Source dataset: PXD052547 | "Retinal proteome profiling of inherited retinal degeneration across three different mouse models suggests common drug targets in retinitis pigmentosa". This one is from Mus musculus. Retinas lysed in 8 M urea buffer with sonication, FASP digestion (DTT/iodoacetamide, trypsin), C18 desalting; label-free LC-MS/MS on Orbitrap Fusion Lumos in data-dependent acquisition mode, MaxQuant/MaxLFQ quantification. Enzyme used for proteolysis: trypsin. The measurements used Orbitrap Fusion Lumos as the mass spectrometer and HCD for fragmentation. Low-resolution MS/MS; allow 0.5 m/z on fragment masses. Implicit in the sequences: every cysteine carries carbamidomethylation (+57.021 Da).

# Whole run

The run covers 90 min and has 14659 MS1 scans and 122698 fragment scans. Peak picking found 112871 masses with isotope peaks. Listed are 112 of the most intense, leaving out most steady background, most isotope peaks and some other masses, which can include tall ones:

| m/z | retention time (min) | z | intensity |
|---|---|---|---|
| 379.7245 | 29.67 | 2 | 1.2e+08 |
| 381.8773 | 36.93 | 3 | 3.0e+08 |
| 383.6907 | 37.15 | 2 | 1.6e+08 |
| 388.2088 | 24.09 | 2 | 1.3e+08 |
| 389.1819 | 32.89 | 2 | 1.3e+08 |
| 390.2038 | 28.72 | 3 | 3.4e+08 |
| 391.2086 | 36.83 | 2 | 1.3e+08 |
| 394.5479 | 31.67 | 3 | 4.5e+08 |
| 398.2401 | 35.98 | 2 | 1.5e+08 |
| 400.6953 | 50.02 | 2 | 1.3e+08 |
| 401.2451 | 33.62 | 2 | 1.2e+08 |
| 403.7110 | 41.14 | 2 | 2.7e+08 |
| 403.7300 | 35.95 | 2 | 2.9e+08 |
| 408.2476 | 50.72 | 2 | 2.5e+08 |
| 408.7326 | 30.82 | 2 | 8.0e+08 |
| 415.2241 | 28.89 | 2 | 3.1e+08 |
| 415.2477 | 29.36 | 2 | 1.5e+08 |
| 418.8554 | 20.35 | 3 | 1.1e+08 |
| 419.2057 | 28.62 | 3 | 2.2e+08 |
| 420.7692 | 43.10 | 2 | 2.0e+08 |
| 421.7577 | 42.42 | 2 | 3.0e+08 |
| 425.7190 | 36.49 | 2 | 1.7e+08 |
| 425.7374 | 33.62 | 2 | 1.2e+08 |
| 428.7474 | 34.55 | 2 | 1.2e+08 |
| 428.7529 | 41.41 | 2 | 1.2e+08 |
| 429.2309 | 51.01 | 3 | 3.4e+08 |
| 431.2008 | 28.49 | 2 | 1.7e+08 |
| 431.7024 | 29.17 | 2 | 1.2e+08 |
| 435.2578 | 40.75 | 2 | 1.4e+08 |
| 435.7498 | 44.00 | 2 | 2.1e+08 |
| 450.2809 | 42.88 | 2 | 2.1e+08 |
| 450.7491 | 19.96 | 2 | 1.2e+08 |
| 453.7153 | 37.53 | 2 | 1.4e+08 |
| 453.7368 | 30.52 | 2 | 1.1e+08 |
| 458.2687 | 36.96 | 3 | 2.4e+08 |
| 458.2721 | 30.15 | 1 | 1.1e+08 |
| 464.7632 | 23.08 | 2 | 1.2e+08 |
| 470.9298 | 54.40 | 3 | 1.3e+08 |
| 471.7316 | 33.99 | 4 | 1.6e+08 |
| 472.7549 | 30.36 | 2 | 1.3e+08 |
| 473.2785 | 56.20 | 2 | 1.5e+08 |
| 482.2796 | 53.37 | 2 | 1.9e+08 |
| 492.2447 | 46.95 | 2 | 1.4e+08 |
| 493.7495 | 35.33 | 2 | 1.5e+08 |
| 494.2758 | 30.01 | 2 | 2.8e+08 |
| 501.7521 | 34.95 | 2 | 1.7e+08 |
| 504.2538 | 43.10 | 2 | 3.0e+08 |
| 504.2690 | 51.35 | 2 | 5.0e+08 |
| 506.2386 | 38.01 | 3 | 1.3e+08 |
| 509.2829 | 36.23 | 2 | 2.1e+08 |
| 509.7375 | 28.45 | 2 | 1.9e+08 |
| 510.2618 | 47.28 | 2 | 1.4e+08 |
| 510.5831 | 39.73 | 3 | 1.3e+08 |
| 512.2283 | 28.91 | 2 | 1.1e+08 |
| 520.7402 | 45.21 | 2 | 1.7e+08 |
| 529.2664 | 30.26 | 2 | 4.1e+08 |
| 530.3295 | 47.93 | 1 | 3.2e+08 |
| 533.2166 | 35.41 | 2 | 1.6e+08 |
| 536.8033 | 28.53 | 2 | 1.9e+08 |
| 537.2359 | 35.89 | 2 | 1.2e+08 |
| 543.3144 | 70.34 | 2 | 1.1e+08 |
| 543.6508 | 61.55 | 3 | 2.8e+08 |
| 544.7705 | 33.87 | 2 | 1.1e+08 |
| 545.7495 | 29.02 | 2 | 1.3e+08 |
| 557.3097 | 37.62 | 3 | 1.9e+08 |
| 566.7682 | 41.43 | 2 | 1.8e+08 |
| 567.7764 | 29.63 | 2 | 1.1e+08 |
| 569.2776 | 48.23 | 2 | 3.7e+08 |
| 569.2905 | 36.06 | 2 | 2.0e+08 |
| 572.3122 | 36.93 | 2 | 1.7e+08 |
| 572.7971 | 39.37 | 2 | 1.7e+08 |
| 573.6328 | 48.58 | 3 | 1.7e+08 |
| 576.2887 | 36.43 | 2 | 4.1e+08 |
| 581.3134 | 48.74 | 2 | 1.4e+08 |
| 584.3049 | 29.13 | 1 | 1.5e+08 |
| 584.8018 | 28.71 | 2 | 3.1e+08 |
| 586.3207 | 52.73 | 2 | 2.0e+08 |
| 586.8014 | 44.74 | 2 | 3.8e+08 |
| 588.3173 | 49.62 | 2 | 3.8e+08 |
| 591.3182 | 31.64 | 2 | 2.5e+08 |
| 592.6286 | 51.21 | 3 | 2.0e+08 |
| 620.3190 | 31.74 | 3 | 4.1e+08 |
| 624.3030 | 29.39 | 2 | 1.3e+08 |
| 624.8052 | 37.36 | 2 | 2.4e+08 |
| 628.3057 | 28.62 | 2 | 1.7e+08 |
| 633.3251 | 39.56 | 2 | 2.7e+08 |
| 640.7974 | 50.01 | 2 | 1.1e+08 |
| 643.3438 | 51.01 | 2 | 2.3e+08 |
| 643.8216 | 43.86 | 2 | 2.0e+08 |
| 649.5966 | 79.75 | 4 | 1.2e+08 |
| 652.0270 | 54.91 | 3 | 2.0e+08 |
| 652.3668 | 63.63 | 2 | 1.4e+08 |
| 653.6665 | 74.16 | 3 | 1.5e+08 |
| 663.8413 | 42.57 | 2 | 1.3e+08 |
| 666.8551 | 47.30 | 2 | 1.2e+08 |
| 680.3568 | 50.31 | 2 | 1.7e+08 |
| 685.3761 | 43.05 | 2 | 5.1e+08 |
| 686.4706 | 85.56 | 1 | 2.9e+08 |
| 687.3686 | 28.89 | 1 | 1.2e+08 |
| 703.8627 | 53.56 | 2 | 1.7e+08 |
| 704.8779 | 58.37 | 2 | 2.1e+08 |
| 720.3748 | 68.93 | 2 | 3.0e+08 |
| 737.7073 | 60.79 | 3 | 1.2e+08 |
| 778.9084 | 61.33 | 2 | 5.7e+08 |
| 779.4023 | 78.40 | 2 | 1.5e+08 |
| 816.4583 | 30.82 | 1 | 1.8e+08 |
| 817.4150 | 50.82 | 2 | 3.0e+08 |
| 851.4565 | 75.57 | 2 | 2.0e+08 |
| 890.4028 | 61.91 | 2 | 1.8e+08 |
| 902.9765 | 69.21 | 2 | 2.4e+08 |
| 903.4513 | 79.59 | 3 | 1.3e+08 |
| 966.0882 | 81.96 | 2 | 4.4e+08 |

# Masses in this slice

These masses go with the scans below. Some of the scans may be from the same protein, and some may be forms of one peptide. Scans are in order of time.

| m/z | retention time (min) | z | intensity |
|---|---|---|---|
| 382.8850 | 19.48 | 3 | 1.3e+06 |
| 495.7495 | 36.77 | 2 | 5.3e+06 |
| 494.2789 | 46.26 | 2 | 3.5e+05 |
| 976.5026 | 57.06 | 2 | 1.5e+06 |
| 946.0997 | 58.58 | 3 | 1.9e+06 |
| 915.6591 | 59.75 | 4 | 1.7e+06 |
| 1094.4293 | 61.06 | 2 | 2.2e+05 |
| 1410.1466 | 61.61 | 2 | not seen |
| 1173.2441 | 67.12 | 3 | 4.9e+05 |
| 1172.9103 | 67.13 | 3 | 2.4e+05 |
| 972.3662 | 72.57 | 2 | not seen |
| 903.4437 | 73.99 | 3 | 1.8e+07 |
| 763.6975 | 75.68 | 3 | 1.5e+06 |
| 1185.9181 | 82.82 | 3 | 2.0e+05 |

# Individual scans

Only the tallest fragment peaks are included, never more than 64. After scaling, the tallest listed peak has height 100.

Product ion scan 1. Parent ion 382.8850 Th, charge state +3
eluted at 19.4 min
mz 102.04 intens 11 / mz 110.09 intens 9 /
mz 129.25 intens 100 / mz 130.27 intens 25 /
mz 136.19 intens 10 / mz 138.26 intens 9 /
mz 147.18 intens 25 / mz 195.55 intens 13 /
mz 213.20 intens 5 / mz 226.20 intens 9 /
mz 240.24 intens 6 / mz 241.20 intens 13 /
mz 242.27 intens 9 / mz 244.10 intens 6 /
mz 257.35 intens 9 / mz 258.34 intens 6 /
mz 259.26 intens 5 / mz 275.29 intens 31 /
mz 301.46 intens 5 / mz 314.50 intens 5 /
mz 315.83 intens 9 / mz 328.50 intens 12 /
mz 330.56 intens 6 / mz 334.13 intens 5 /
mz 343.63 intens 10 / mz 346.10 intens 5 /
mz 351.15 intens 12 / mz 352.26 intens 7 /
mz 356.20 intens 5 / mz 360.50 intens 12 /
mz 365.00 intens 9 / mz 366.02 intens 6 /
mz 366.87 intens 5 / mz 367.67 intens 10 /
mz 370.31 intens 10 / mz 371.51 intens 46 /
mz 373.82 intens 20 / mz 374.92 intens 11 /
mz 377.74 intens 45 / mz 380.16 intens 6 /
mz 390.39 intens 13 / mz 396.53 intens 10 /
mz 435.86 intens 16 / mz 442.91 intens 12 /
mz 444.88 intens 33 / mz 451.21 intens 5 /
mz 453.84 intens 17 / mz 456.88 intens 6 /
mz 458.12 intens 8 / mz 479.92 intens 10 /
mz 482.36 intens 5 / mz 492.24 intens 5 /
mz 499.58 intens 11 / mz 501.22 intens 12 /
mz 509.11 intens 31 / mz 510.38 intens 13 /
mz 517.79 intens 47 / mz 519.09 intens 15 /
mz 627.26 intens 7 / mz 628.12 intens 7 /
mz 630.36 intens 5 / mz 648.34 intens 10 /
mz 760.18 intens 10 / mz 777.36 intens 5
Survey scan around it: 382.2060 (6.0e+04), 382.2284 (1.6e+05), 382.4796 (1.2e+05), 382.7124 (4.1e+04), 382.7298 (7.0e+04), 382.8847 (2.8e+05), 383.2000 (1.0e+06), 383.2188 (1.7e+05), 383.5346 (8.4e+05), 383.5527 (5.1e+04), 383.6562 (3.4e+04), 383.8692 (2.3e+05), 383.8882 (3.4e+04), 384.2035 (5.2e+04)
Best candidate: EK[Carbamyl]ISKLEEK (35%)
Source protein: Microtubule-associated protein 1A (Map1a, Q9QYR6), if the peptide is right
Fragment annotation: 102.04: a1; 129.25: y1-H2O; 147.18: y1; 367.67: y6^2; 371.51: b6^2; 509.11: y8^2

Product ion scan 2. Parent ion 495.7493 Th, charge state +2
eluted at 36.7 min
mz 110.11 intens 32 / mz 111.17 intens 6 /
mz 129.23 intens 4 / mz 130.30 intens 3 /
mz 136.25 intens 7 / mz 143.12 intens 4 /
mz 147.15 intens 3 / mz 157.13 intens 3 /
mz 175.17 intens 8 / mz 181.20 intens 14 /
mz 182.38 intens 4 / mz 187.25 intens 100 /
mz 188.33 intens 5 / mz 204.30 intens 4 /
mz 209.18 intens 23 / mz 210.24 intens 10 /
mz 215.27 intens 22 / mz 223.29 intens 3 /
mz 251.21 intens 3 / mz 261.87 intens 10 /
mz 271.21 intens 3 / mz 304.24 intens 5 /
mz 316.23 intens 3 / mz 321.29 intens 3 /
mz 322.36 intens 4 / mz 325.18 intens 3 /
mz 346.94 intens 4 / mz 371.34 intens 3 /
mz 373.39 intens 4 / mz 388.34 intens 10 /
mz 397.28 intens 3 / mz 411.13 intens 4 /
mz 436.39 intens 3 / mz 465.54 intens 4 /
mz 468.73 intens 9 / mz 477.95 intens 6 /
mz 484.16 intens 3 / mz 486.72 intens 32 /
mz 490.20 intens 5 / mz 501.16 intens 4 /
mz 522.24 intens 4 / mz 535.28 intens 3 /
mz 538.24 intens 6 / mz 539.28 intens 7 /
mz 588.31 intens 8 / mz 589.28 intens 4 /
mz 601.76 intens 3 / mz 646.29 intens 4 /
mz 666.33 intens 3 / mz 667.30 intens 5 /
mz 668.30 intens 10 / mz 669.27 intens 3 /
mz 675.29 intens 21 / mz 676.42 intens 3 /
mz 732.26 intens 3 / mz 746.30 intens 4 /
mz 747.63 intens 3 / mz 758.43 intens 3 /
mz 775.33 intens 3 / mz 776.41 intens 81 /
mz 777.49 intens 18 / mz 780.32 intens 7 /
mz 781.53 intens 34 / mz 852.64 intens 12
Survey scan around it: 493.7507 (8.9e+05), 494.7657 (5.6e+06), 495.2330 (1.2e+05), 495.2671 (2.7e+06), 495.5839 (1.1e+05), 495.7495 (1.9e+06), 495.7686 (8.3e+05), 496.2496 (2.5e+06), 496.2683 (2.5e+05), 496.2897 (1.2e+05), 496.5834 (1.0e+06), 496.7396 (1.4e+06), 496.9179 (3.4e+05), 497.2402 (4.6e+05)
Best candidate: TITSSYYR (75%)
Source protein: Ras-related protein Rab-1A (Rab1a, P62821) (or a close relative), if the peptide is right
Fragment annotation: 136.25: imm. Y; 157.13: y1-H2O; 175.17: y1; 187.25: a2; 215.27: b2; 316.23: b3; 321.29: y2-NH3; 486.72: p-H2O^2; 490.20: b5; 588.31: y4; 589.28: y4 isotope; 675.29: y5; 676.42: y5 isotope; 758.43: y6-H2O; 776.41: y6; 777.49: y6 isotope

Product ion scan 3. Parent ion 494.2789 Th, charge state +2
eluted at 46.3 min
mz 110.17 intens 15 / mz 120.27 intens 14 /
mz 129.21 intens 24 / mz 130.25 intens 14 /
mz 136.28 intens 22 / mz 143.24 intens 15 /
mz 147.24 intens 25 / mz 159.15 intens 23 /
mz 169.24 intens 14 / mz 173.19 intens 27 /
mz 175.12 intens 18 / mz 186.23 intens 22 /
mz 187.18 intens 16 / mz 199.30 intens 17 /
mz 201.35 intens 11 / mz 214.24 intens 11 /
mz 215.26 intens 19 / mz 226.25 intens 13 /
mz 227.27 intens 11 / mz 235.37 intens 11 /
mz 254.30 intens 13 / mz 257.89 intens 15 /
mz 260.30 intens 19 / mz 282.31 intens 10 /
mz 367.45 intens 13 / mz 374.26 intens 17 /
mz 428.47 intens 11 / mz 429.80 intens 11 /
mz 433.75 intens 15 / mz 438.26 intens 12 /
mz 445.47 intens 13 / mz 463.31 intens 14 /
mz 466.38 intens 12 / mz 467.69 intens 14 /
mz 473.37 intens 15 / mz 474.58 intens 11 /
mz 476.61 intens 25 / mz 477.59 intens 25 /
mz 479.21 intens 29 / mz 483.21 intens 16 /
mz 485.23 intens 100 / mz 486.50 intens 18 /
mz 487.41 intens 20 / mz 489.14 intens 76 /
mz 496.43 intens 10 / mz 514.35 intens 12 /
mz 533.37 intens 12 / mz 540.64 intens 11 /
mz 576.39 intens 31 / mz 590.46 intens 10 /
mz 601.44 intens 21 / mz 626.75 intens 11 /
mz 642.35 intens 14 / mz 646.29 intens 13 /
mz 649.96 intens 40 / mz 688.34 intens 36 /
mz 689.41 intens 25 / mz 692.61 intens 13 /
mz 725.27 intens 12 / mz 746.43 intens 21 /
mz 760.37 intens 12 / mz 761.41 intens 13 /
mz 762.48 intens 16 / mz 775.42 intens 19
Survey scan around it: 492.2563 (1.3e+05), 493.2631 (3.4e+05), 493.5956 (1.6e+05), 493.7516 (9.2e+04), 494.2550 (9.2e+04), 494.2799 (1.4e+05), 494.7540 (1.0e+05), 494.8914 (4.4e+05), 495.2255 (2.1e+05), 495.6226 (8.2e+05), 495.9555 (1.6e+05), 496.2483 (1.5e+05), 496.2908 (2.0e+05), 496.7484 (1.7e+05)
Best candidate: EGLSNINLK (99%)
Source protein: EEF1A lysine methyltransferase 2 (Eef1akmt2, Q9D853)
Fragment annotation: 129.21: y1-H2O; 147.24: y1; 159.15: a2; 187.18: b2; 260.30: y2; 282.31: b3-H2O; 374.26: y3; 485.23: p-H2O^2; 487.41: y4; 601.44: y5; 688.34: y6

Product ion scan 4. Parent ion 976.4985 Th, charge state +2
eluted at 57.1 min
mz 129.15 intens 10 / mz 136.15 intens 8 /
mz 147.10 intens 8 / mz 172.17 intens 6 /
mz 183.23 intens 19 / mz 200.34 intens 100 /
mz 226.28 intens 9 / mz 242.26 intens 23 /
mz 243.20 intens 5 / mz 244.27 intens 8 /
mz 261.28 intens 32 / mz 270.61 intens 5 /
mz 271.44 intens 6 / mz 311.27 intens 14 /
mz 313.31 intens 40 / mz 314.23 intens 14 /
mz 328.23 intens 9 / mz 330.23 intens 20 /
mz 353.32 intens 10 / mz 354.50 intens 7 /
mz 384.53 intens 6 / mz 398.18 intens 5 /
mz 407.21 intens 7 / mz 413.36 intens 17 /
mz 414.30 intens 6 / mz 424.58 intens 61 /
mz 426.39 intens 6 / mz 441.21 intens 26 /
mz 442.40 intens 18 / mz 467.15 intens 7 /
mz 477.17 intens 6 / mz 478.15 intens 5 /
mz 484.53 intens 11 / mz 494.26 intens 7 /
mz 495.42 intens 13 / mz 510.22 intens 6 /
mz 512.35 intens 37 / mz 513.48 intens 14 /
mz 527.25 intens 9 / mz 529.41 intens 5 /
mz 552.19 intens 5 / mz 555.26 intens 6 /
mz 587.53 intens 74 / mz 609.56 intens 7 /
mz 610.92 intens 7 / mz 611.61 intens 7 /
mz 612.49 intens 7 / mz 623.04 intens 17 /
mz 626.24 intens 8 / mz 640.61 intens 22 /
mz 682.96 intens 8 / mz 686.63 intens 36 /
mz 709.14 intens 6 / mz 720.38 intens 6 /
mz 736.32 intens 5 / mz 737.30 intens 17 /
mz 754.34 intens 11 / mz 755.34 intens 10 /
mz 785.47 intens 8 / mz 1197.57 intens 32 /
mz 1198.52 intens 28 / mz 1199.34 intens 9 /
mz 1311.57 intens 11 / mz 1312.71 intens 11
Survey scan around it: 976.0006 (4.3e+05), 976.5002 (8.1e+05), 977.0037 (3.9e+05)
Best candidate: AQIQAQNPSIDVVYYNK isolated at M+1 (85%)
Source protein: Sideroflexin-3 (Sfxn3, Q91V61)
Fragment annotation: 129.15: y1-H2O; 136.15: imm. Y; 147.10: y1; 172.17: a2; 183.23: b2-NH3; 200.34: b2; 244.27: y2-NH3; 261.28: y2; 313.31: b3; 407.21: y3-NH3; 413.36: a4; 424.58: y3; 441.21: b4; 484.53: a5; 494.26: b5-H2O; 495.42: b5-NH3; 512.35: b5; 513.48: b5 isotope; 587.53: y4; 612.49: a6; 640.61: b6; 686.63: y5; 720.38: y12^2; 736.32: b7-H2O; 737.30: b7-NH3; 754.34: b7; 785.47: y6; 1197.57: y10; 1198.52: y10 isotope; 1311.57: y11; 1312.71: y11 isotope

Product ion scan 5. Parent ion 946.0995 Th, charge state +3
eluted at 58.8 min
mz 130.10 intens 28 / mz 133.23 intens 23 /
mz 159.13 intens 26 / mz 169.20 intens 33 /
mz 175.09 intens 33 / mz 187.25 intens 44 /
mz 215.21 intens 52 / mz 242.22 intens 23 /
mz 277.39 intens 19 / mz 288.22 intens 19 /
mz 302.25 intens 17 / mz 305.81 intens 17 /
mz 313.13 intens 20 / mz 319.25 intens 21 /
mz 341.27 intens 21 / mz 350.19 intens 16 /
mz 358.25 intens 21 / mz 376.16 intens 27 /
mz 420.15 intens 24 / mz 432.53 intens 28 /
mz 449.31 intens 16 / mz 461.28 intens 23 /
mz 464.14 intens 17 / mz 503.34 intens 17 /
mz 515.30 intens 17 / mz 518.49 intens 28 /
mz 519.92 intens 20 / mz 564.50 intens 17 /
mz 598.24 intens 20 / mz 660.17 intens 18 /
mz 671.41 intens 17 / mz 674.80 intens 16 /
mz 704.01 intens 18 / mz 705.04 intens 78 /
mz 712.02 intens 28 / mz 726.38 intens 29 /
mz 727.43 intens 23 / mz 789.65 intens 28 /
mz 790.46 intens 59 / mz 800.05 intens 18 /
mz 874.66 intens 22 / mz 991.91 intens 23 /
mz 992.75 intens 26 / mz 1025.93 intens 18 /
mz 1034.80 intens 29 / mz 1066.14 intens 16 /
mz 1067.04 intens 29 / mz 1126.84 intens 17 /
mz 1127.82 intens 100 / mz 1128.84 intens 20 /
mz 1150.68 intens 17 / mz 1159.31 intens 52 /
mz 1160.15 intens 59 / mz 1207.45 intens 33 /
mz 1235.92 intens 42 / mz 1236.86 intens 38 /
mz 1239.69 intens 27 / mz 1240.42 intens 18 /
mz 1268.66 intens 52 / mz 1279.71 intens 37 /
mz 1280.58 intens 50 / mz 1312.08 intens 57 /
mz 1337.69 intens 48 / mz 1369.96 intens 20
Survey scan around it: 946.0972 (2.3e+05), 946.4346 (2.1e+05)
Best candidate: VDSGCWM[Oxidation]LYERPNYQGHQYFLR isolated at M+1 (60%) or VDSGCWM[Oxidation]LYERPNYQGHQ[Deamidated]YFLR (20%) or VDSGCWM[Oxidation]LYERPNYQ[Deamidated]GHQYFLR (5%)
Source protein: Gamma-crystallin B (Crygb, P04344) (or a close relative)
Fragment annotation, assuming the first: 159.13: imm. W; 175.09: y1; 187.25: a2; 215.21: b2; 288.22: y2; 302.25: b3; 341.27: b4-H2O; 432.53: y6^2; 598.24: y4; 705.04: b6 or y16-H2O^3; 712.02: y11^2; 726.38: y5; 874.66: y20^3; 992.75: y15^2; 1066.14: y16^2; 1159.31: y17^2

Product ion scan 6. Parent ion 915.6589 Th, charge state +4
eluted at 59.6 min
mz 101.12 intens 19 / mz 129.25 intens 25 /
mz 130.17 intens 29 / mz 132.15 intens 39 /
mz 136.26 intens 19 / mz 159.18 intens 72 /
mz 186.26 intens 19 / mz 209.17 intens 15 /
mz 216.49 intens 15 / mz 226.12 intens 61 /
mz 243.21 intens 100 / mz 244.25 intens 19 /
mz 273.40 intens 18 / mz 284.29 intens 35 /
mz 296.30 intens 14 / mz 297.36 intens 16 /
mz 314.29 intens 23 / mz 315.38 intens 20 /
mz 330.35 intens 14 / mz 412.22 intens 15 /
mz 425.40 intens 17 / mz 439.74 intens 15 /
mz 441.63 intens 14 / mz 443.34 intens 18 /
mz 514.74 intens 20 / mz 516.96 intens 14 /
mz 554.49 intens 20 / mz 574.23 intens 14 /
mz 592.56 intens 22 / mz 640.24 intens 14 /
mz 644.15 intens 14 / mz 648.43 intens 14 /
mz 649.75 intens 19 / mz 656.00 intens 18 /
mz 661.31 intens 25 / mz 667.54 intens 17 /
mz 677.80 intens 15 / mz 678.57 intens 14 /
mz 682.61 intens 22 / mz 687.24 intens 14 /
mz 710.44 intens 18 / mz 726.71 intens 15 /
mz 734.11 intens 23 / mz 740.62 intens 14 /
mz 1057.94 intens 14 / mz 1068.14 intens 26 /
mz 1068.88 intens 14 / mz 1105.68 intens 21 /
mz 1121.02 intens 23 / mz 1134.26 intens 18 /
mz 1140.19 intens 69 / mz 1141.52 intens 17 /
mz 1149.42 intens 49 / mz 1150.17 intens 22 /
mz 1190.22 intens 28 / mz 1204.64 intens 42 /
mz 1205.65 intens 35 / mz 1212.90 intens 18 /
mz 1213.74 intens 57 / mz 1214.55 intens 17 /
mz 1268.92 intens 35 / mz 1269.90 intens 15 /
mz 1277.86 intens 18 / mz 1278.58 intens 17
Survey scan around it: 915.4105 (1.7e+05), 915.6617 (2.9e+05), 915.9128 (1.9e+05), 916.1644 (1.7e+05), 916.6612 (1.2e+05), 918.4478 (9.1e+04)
Best candidate: NQSQGYNQWQQGQFWGQKPWSQ[Deamidated]HYHQGYY (45%) or NQSQGYNQWQQGQFWGQKPWSQHYHQGYY isolated at M+1 (15%) or NQSQGYNQWQQGQFWGQKPWSQHYHQ[Deamidated]GYY (15%) or NQSQGYNQWQQGQ[Deamidated]FWGQKPWSQHYHQGYY (10%)
Source protein: Heterogeneous nuclear ribonucleoprotein U (Hnrnpu, Q8VEK3)
Fragment annotation, assuming the first: 136.26: imm. Y; 159.18: imm. W; 226.12: b2-NH3; 243.21: b2; 661.31: b6-NH3; 1121.02: y17^2; 1140.19: y27^3; 1149.42: y18^2; 1204.64: y19-H2O^2; 1213.74: y19^2; 1277.86: y20^2

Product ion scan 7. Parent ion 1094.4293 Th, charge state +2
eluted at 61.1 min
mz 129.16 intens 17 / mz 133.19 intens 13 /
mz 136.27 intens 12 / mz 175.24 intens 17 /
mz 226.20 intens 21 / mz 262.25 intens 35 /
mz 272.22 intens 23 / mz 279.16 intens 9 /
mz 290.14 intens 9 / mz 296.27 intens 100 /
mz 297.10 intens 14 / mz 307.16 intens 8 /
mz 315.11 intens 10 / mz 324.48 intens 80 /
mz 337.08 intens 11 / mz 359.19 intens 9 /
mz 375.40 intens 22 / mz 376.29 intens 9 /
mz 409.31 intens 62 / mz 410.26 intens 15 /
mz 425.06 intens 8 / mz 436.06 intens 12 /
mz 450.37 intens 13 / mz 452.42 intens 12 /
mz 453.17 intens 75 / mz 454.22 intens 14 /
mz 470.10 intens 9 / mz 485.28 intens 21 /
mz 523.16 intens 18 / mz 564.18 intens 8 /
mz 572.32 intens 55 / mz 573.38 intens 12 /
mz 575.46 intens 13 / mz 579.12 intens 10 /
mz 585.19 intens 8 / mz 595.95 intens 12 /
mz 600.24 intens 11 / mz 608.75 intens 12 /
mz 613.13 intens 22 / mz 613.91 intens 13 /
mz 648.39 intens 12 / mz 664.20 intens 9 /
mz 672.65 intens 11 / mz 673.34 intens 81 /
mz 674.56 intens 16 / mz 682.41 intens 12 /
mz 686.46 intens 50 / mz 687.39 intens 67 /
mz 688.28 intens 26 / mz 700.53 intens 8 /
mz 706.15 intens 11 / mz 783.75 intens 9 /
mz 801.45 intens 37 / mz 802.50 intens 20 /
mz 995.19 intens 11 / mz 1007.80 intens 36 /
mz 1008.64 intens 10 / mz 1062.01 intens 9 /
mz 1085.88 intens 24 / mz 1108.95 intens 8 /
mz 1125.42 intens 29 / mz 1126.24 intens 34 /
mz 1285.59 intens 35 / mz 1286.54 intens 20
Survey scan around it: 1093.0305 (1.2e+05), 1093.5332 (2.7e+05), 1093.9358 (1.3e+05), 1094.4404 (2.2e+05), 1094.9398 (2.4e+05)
Best candidate: CYECSSDCPNLQTYFSR isolated at M+1 (70%) or CYECSSDCPN[Deamidated]LQTYFSR (10%) or CYECSSDCPNLQ[Deamidated]TYFSR (5%)
Source protein: Gamma-crystallin B (Crygb, P04344) (or a close relative)
Fragment annotation, assuming the first: 133.19: a1; 175.24: y1; 262.25: y2; 296.27: a2; 409.31: y3; 410.26: y3 isotope; 453.17: b3; 454.22: b3 isotope; 572.32: y4; 573.38: y4 isotope; 585.19: a4; 613.13: b4; 673.34: y5; 801.45: y6; 802.50: y6 isotope; 1285.59: y10; 1286.54: y10 isotope

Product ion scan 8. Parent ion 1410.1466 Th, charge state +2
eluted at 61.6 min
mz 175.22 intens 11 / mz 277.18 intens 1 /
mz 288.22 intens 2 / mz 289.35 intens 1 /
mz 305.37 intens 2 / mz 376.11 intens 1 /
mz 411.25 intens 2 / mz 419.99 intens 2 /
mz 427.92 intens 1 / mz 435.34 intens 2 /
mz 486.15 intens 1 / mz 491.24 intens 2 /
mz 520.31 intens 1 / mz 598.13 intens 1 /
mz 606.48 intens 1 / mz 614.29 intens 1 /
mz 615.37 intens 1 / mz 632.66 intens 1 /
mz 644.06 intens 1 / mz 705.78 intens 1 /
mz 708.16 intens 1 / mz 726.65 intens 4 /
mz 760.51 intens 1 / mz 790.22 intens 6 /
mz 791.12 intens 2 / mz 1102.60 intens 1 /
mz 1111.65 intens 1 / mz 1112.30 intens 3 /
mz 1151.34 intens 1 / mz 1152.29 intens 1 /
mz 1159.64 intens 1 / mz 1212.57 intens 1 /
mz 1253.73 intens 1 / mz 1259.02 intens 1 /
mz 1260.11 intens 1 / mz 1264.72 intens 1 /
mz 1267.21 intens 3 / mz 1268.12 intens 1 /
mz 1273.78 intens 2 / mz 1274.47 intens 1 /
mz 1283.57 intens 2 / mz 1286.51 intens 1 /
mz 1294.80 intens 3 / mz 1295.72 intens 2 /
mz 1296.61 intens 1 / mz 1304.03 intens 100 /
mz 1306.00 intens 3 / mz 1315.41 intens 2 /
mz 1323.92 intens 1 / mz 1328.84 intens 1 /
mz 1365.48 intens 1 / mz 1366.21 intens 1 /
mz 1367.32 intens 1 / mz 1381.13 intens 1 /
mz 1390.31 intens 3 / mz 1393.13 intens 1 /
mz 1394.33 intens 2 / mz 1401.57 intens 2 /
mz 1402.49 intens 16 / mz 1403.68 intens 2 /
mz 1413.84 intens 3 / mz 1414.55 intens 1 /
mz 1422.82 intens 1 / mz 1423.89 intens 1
Best candidate: VDSGCWMLYERPNYQGHQYFLR (90%)
Source protein: Gamma-crystallin B (Crygb, P04344) (or a close relative)
Fragment annotation: 175.22: y1; 288.22: y2; 726.65: y5; 790.22: y12^2

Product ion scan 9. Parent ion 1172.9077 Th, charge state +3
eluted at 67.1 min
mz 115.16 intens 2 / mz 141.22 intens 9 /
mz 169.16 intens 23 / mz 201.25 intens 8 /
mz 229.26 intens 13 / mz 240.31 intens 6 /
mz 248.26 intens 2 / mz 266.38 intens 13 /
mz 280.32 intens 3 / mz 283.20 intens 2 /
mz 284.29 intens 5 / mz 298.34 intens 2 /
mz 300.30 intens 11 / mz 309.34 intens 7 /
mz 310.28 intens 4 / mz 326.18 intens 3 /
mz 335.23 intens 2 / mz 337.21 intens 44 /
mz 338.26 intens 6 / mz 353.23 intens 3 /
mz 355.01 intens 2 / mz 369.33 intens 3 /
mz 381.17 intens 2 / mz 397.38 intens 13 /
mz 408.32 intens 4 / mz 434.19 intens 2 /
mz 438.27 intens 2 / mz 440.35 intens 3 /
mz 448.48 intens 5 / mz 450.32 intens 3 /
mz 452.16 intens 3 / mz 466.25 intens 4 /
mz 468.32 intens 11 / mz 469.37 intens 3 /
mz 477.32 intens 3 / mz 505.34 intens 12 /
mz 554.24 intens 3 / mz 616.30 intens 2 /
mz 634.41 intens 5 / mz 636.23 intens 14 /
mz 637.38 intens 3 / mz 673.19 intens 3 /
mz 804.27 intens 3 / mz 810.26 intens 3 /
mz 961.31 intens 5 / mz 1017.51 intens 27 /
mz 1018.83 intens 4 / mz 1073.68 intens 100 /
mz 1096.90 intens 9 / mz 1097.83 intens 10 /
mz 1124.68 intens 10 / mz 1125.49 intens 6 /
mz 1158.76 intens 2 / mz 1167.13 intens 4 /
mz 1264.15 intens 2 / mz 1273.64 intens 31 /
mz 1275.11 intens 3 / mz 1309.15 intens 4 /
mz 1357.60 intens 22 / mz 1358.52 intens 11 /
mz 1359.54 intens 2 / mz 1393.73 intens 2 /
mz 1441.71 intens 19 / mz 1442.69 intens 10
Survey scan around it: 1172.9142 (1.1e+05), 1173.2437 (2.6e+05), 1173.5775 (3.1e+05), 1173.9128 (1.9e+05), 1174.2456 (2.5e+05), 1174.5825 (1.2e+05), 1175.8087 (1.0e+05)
Best candidate: DLAPAPAPAPAPSLPGNLGDGTLSCRPECSGELTK (90%)
Source protein: Microtubule-associated protein 1A (Map1a, Q9QYR6)
Fragment annotation: 201.25: a2; 229.26: b2; 248.26: y2; 300.30: b3; 369.33: a4; 397.38: b4; 440.35: a5; 450.32: b5-H2O; 468.32: b5; 469.37: b5 isotope; 634.41: y6; 1017.51: y30^3; 1073.68: y32^3; 1096.90: y33^3; 1124.68: y21^2; 1158.76: y10-H2O; 1357.60: y26^2

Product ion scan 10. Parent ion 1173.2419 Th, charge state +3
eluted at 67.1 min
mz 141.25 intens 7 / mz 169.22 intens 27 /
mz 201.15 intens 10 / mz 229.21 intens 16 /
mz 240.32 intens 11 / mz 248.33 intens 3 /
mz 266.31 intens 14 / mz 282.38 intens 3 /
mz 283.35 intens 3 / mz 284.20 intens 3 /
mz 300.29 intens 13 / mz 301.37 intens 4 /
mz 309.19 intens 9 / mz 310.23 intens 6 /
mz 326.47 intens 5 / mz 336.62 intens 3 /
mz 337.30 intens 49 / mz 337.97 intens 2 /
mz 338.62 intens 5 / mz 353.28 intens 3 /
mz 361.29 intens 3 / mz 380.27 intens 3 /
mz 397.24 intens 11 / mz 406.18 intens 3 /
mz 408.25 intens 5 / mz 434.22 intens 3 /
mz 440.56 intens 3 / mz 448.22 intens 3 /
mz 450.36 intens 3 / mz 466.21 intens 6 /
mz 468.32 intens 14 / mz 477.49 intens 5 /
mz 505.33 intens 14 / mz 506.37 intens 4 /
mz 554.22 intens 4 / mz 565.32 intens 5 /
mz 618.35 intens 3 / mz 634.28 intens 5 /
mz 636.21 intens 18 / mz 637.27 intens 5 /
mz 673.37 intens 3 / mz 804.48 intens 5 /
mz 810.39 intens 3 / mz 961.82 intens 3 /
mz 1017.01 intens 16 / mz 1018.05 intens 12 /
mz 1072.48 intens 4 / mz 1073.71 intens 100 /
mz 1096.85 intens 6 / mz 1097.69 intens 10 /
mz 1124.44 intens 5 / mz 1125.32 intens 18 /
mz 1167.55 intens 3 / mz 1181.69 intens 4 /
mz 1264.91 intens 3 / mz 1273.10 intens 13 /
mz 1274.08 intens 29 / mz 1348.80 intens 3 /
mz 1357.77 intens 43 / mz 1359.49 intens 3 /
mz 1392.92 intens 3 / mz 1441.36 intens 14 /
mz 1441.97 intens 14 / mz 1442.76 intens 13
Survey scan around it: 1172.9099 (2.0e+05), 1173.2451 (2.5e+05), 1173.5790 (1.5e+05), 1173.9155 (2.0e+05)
Best candidate: DLAPAPAPAPAPSLPGN[Deamidated]LGDGTLSCRPECSGELTK (40%) or DLAPAPAPAPAPSLPGNLGDGTLSCRPECSGELTK isolated at M+1 (30%)
Source protein: Microtubule-associated protein 1A (Map1a, Q9QYR6), if the peptide is right
Fragment annotation, assuming the first: 201.15: a2; 229.21: b2; 248.33: y2; 300.29: b3; 361.29: y3; 397.24: b4; 450.36: b5-H2O; 468.32: b5; 565.32: b6; 618.35: b7-H2O; 634.28: y6; 804.48: b9; 1073.71: y32^3; 1097.69: y33^3; 1125.32: y21^2; 1181.69: y22^2; 1274.08: y24^2; 1357.77: y26^2; 1441.97: y28^2

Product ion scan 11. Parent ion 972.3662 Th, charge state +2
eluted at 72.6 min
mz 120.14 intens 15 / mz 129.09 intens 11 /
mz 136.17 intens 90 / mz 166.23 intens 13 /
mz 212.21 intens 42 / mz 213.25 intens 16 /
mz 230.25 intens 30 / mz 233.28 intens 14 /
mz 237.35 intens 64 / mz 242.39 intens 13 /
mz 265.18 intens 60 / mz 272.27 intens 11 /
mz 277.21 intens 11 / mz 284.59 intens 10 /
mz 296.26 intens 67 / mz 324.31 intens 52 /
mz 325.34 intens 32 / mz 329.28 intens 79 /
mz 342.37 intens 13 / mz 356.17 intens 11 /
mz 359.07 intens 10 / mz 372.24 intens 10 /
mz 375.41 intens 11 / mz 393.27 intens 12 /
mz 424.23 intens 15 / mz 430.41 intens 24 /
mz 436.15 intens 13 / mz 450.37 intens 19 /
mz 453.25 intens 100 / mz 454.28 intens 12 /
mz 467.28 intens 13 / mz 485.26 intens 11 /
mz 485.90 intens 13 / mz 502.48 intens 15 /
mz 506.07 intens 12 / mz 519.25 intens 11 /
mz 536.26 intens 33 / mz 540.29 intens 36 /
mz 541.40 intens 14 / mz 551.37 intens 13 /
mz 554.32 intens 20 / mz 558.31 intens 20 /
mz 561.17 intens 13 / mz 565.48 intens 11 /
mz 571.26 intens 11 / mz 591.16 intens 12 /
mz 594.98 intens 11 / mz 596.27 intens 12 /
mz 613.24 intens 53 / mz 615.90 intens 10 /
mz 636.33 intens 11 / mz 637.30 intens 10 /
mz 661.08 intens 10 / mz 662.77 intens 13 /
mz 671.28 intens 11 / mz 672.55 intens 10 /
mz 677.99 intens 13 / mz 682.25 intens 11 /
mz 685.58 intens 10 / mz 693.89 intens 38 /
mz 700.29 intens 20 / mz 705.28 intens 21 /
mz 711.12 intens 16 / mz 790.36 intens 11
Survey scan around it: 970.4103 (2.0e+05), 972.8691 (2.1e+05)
Best candidate: CYECSSDCPNLQTYF (99%)
Source protein: Gamma-crystallin B (Crygb, P04344) (or a close relative)
Fragment annotation: 120.14: imm. F; 136.17: imm. Y; 166.23: y1; 296.26: a2; 324.31: b2; 329.28: y2; 430.41: y3; 453.25: b3; 454.28: b3 isotope; 540.29: y4-H2O; 541.40: y4-H2O isotope; 558.31: y4; 613.24: b4; 671.28: y5; 682.25: b5-H2O; 700.29: b5

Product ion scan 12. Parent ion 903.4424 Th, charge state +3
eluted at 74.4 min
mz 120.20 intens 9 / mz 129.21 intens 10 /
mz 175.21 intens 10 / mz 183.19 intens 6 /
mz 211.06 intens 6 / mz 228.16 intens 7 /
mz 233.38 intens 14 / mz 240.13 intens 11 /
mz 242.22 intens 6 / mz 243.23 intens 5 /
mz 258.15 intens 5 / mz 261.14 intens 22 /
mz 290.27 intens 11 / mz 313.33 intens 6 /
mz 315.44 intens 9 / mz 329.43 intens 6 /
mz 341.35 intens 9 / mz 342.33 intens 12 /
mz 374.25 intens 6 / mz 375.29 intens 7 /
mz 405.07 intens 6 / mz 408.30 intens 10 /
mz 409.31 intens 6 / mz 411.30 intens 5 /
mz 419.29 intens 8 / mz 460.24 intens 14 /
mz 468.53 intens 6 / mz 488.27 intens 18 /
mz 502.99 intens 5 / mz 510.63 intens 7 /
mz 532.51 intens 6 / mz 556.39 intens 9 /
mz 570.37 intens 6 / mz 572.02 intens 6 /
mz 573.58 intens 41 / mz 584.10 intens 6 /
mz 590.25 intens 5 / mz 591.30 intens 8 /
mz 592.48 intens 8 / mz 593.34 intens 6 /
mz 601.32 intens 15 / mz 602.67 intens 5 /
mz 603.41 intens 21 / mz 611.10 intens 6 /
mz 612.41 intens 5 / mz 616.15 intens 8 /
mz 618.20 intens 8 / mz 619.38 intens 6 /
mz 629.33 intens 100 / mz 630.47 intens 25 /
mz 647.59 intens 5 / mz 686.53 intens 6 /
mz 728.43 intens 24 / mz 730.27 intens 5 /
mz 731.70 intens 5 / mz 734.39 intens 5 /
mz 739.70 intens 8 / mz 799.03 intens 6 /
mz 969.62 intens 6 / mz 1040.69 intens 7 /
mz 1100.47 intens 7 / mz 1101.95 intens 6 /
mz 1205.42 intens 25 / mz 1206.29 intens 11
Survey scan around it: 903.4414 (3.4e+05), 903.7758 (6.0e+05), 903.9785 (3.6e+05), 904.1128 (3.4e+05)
Best candidate: EKPYFPIPEDCTFIQNVPLEDR isolated at M+1 (65%) or EKPYFPIPEDCTFIQN[Deamidated]VPLEDR (5%) or EKPYFPIPEDCTFIQ[Deamidated]NVPLEDR (5%)
Source protein: Heterogeneous nuclear ribonucleoprotein U (Hnrnpu, Q8VEK3), if the peptide is right
Fragment annotation, assuming the first: 120.20: imm. F; 175.21: y1; 240.13: b2-H2O; 258.15: b2; 290.27: y2; 315.44: y5^2; 419.29: y3; 532.51: y4; 612.41: y5-NH3; 629.33: y5; 630.47: y5 isotope; 728.43: y6

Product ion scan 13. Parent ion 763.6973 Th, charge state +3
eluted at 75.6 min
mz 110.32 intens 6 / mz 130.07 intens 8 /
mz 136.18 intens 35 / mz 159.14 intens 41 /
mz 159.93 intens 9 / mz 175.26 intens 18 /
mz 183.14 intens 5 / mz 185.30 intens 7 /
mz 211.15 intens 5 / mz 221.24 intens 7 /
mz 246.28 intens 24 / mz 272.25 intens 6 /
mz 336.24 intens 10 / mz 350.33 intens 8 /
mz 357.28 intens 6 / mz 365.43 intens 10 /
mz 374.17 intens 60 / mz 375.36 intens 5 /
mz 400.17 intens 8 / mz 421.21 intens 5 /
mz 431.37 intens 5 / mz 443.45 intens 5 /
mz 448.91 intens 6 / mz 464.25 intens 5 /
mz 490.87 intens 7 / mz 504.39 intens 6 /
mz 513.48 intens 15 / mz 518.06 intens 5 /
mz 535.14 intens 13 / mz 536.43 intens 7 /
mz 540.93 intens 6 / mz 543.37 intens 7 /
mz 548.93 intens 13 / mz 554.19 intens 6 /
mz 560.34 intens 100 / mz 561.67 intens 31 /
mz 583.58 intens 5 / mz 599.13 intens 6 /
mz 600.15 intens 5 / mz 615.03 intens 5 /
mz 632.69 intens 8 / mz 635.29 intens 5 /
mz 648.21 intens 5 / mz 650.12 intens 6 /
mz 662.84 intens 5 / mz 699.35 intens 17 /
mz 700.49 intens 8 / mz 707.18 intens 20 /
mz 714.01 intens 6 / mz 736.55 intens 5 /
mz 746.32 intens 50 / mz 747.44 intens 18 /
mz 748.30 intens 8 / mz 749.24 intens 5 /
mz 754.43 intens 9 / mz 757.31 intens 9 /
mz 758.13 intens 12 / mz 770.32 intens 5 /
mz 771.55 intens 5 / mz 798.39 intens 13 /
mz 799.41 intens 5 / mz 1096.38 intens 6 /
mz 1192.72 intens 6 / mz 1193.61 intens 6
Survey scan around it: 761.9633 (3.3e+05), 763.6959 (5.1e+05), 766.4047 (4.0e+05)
Best candidate: YGDILHVINASDDEWWQAR isolated at M+1 (90%)
Source protein: Disks large homolog 2 (Dlg2, Q91XM9) (or a close relative)
Fragment annotation: 136.18: imm. Y; 159.14: imm. W; 175.26: y1; 221.24: b2; 246.28: y2; 336.24: b3; 350.33: b6^2; 357.28: y3-NH3; 374.17: y3; 375.36: y3 isotope; 513.48: b9^2; 543.37: y4-NH3; 548.93: b10^2; 560.34: y4; 632.69: y10^2; 650.12: b12^2; 699.35: b6; 700.49: b6 isotope; 707.18: b13^2; 746.32: y5; 747.44: y5 isotope; 757.31: p-H2O^3; 798.39: b7; 799.41: b7 isotope; 1192.72: y9

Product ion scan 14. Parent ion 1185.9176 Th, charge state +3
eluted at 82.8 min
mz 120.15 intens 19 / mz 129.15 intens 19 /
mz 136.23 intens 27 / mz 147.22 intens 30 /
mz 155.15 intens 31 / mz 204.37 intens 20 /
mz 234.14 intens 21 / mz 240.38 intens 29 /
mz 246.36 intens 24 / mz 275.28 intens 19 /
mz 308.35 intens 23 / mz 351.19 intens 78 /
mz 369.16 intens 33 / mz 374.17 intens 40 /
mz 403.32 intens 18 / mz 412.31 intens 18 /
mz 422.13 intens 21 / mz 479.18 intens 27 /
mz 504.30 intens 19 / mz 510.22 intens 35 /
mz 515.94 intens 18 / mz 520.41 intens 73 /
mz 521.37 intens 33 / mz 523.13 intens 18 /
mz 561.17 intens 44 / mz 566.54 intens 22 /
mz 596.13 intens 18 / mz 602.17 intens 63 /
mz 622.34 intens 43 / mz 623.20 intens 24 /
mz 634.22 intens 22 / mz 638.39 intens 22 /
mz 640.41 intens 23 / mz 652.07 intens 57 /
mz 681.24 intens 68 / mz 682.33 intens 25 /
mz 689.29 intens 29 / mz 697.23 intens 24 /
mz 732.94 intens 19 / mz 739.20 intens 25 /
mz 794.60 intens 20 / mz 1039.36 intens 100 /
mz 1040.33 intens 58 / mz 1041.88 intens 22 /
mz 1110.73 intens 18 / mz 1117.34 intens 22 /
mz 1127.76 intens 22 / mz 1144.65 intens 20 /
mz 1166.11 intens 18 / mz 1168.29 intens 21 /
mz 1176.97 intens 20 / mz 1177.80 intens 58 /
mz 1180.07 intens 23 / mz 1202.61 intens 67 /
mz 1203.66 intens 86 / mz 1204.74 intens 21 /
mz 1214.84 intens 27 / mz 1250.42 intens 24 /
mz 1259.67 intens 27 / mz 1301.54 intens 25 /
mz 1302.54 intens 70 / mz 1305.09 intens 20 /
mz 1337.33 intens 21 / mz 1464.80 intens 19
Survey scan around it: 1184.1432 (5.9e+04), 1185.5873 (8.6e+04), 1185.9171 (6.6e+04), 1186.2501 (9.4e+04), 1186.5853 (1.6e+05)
Best candidate: GFFN[Deamidated]ALHSELGQYPGITFCNVYPGPVQSDIVK (80%)
Source protein: Dehydrogenase/reductase SDR family member 7 (Dhrs7, Q9CXR1), if the peptide is right
Fragment annotation: 120.15: imm. F; 136.23: imm. Y; 147.22: y1; 234.14: b4^2; 520.41: y10^2; 561.17: y5; 634.22: b6-NH3; 652.07: b12^2; 689.29: y6; 1039.36: y10; 1040.33: y10 isotope; 1117.34: b10; 1127.76: y20^2 or b20^2; 1177.80: b21^2; 1180.07: p-H2O^3; 1202.61: y11; 1301.54: y12; 1302.54: b12

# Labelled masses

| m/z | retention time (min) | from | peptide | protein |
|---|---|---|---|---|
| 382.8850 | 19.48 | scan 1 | EK[Carbamyl]ISKLEEK (only a guess) | Map1a, if the peptide is right |
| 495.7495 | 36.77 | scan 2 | TITSSYYR (uncertain) | Rab1a (or a close relative), if the peptide is right |
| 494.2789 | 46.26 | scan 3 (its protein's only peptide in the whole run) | EGLSNINLK | Eef1akmt2 (rests on one peptide) |
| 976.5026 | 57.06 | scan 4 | AQIQAQNPSIDVVYYNK isolated at M+1 | Sfxn3 |
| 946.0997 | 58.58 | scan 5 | VDSGCWM[Oxidation]LYERPNYQGHQYFLR isolated at M+1 (modification uncertain) | Crygb (or a close relative) |
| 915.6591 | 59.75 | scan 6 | NQSQGYNQWQQGQFWGQKPWSQ[Deamidated]HYHQGYY (modification uncertain) | Hnrnpu |
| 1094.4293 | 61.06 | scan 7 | CYECSSDCPNLQTYFSR isolated at M+1 (modification uncertain) | Crygb (or a close relative) |
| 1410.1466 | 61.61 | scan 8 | VDSGCWMLYERPNYQGHQYFLR | Crygb (or a close relative) |
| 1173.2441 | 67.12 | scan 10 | DLAPAPAPAPAPSLPGN[Deamidated]LGDGTLSCRPECSGELTK (only a guess) | Map1a, if the peptide is right |
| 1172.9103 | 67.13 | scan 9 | DLAPAPAPAPAPSLPGNLGDGTLSCRPECSGELTK | Map1a |
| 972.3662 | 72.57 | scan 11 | CYECSSDCPNLQTYF | Crygb (or a close relative) |
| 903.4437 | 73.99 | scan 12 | EKPYFPIPEDCTFIQNVPLEDR isolated at M+1 (uncertain) | Hnrnpu, if the peptide is right |
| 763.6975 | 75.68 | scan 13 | YGDILHVINASDDEWWQAR isolated at M+1 | Dlg2 (or a close relative) |
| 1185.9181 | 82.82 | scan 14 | GFFN[Deamidated]ALHSELGQYPGITFCNVYPGPVQSDIVK (uncertain) | Dhrs7, if the peptide is right |

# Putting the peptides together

- Scans 5, 7, 8 and 11: 3 peptides of Gamma-crystallin B (Crygb, P04344). These scans cover residues 16-32 and 38-59 of its 175 residues. Each could also come from a close relative.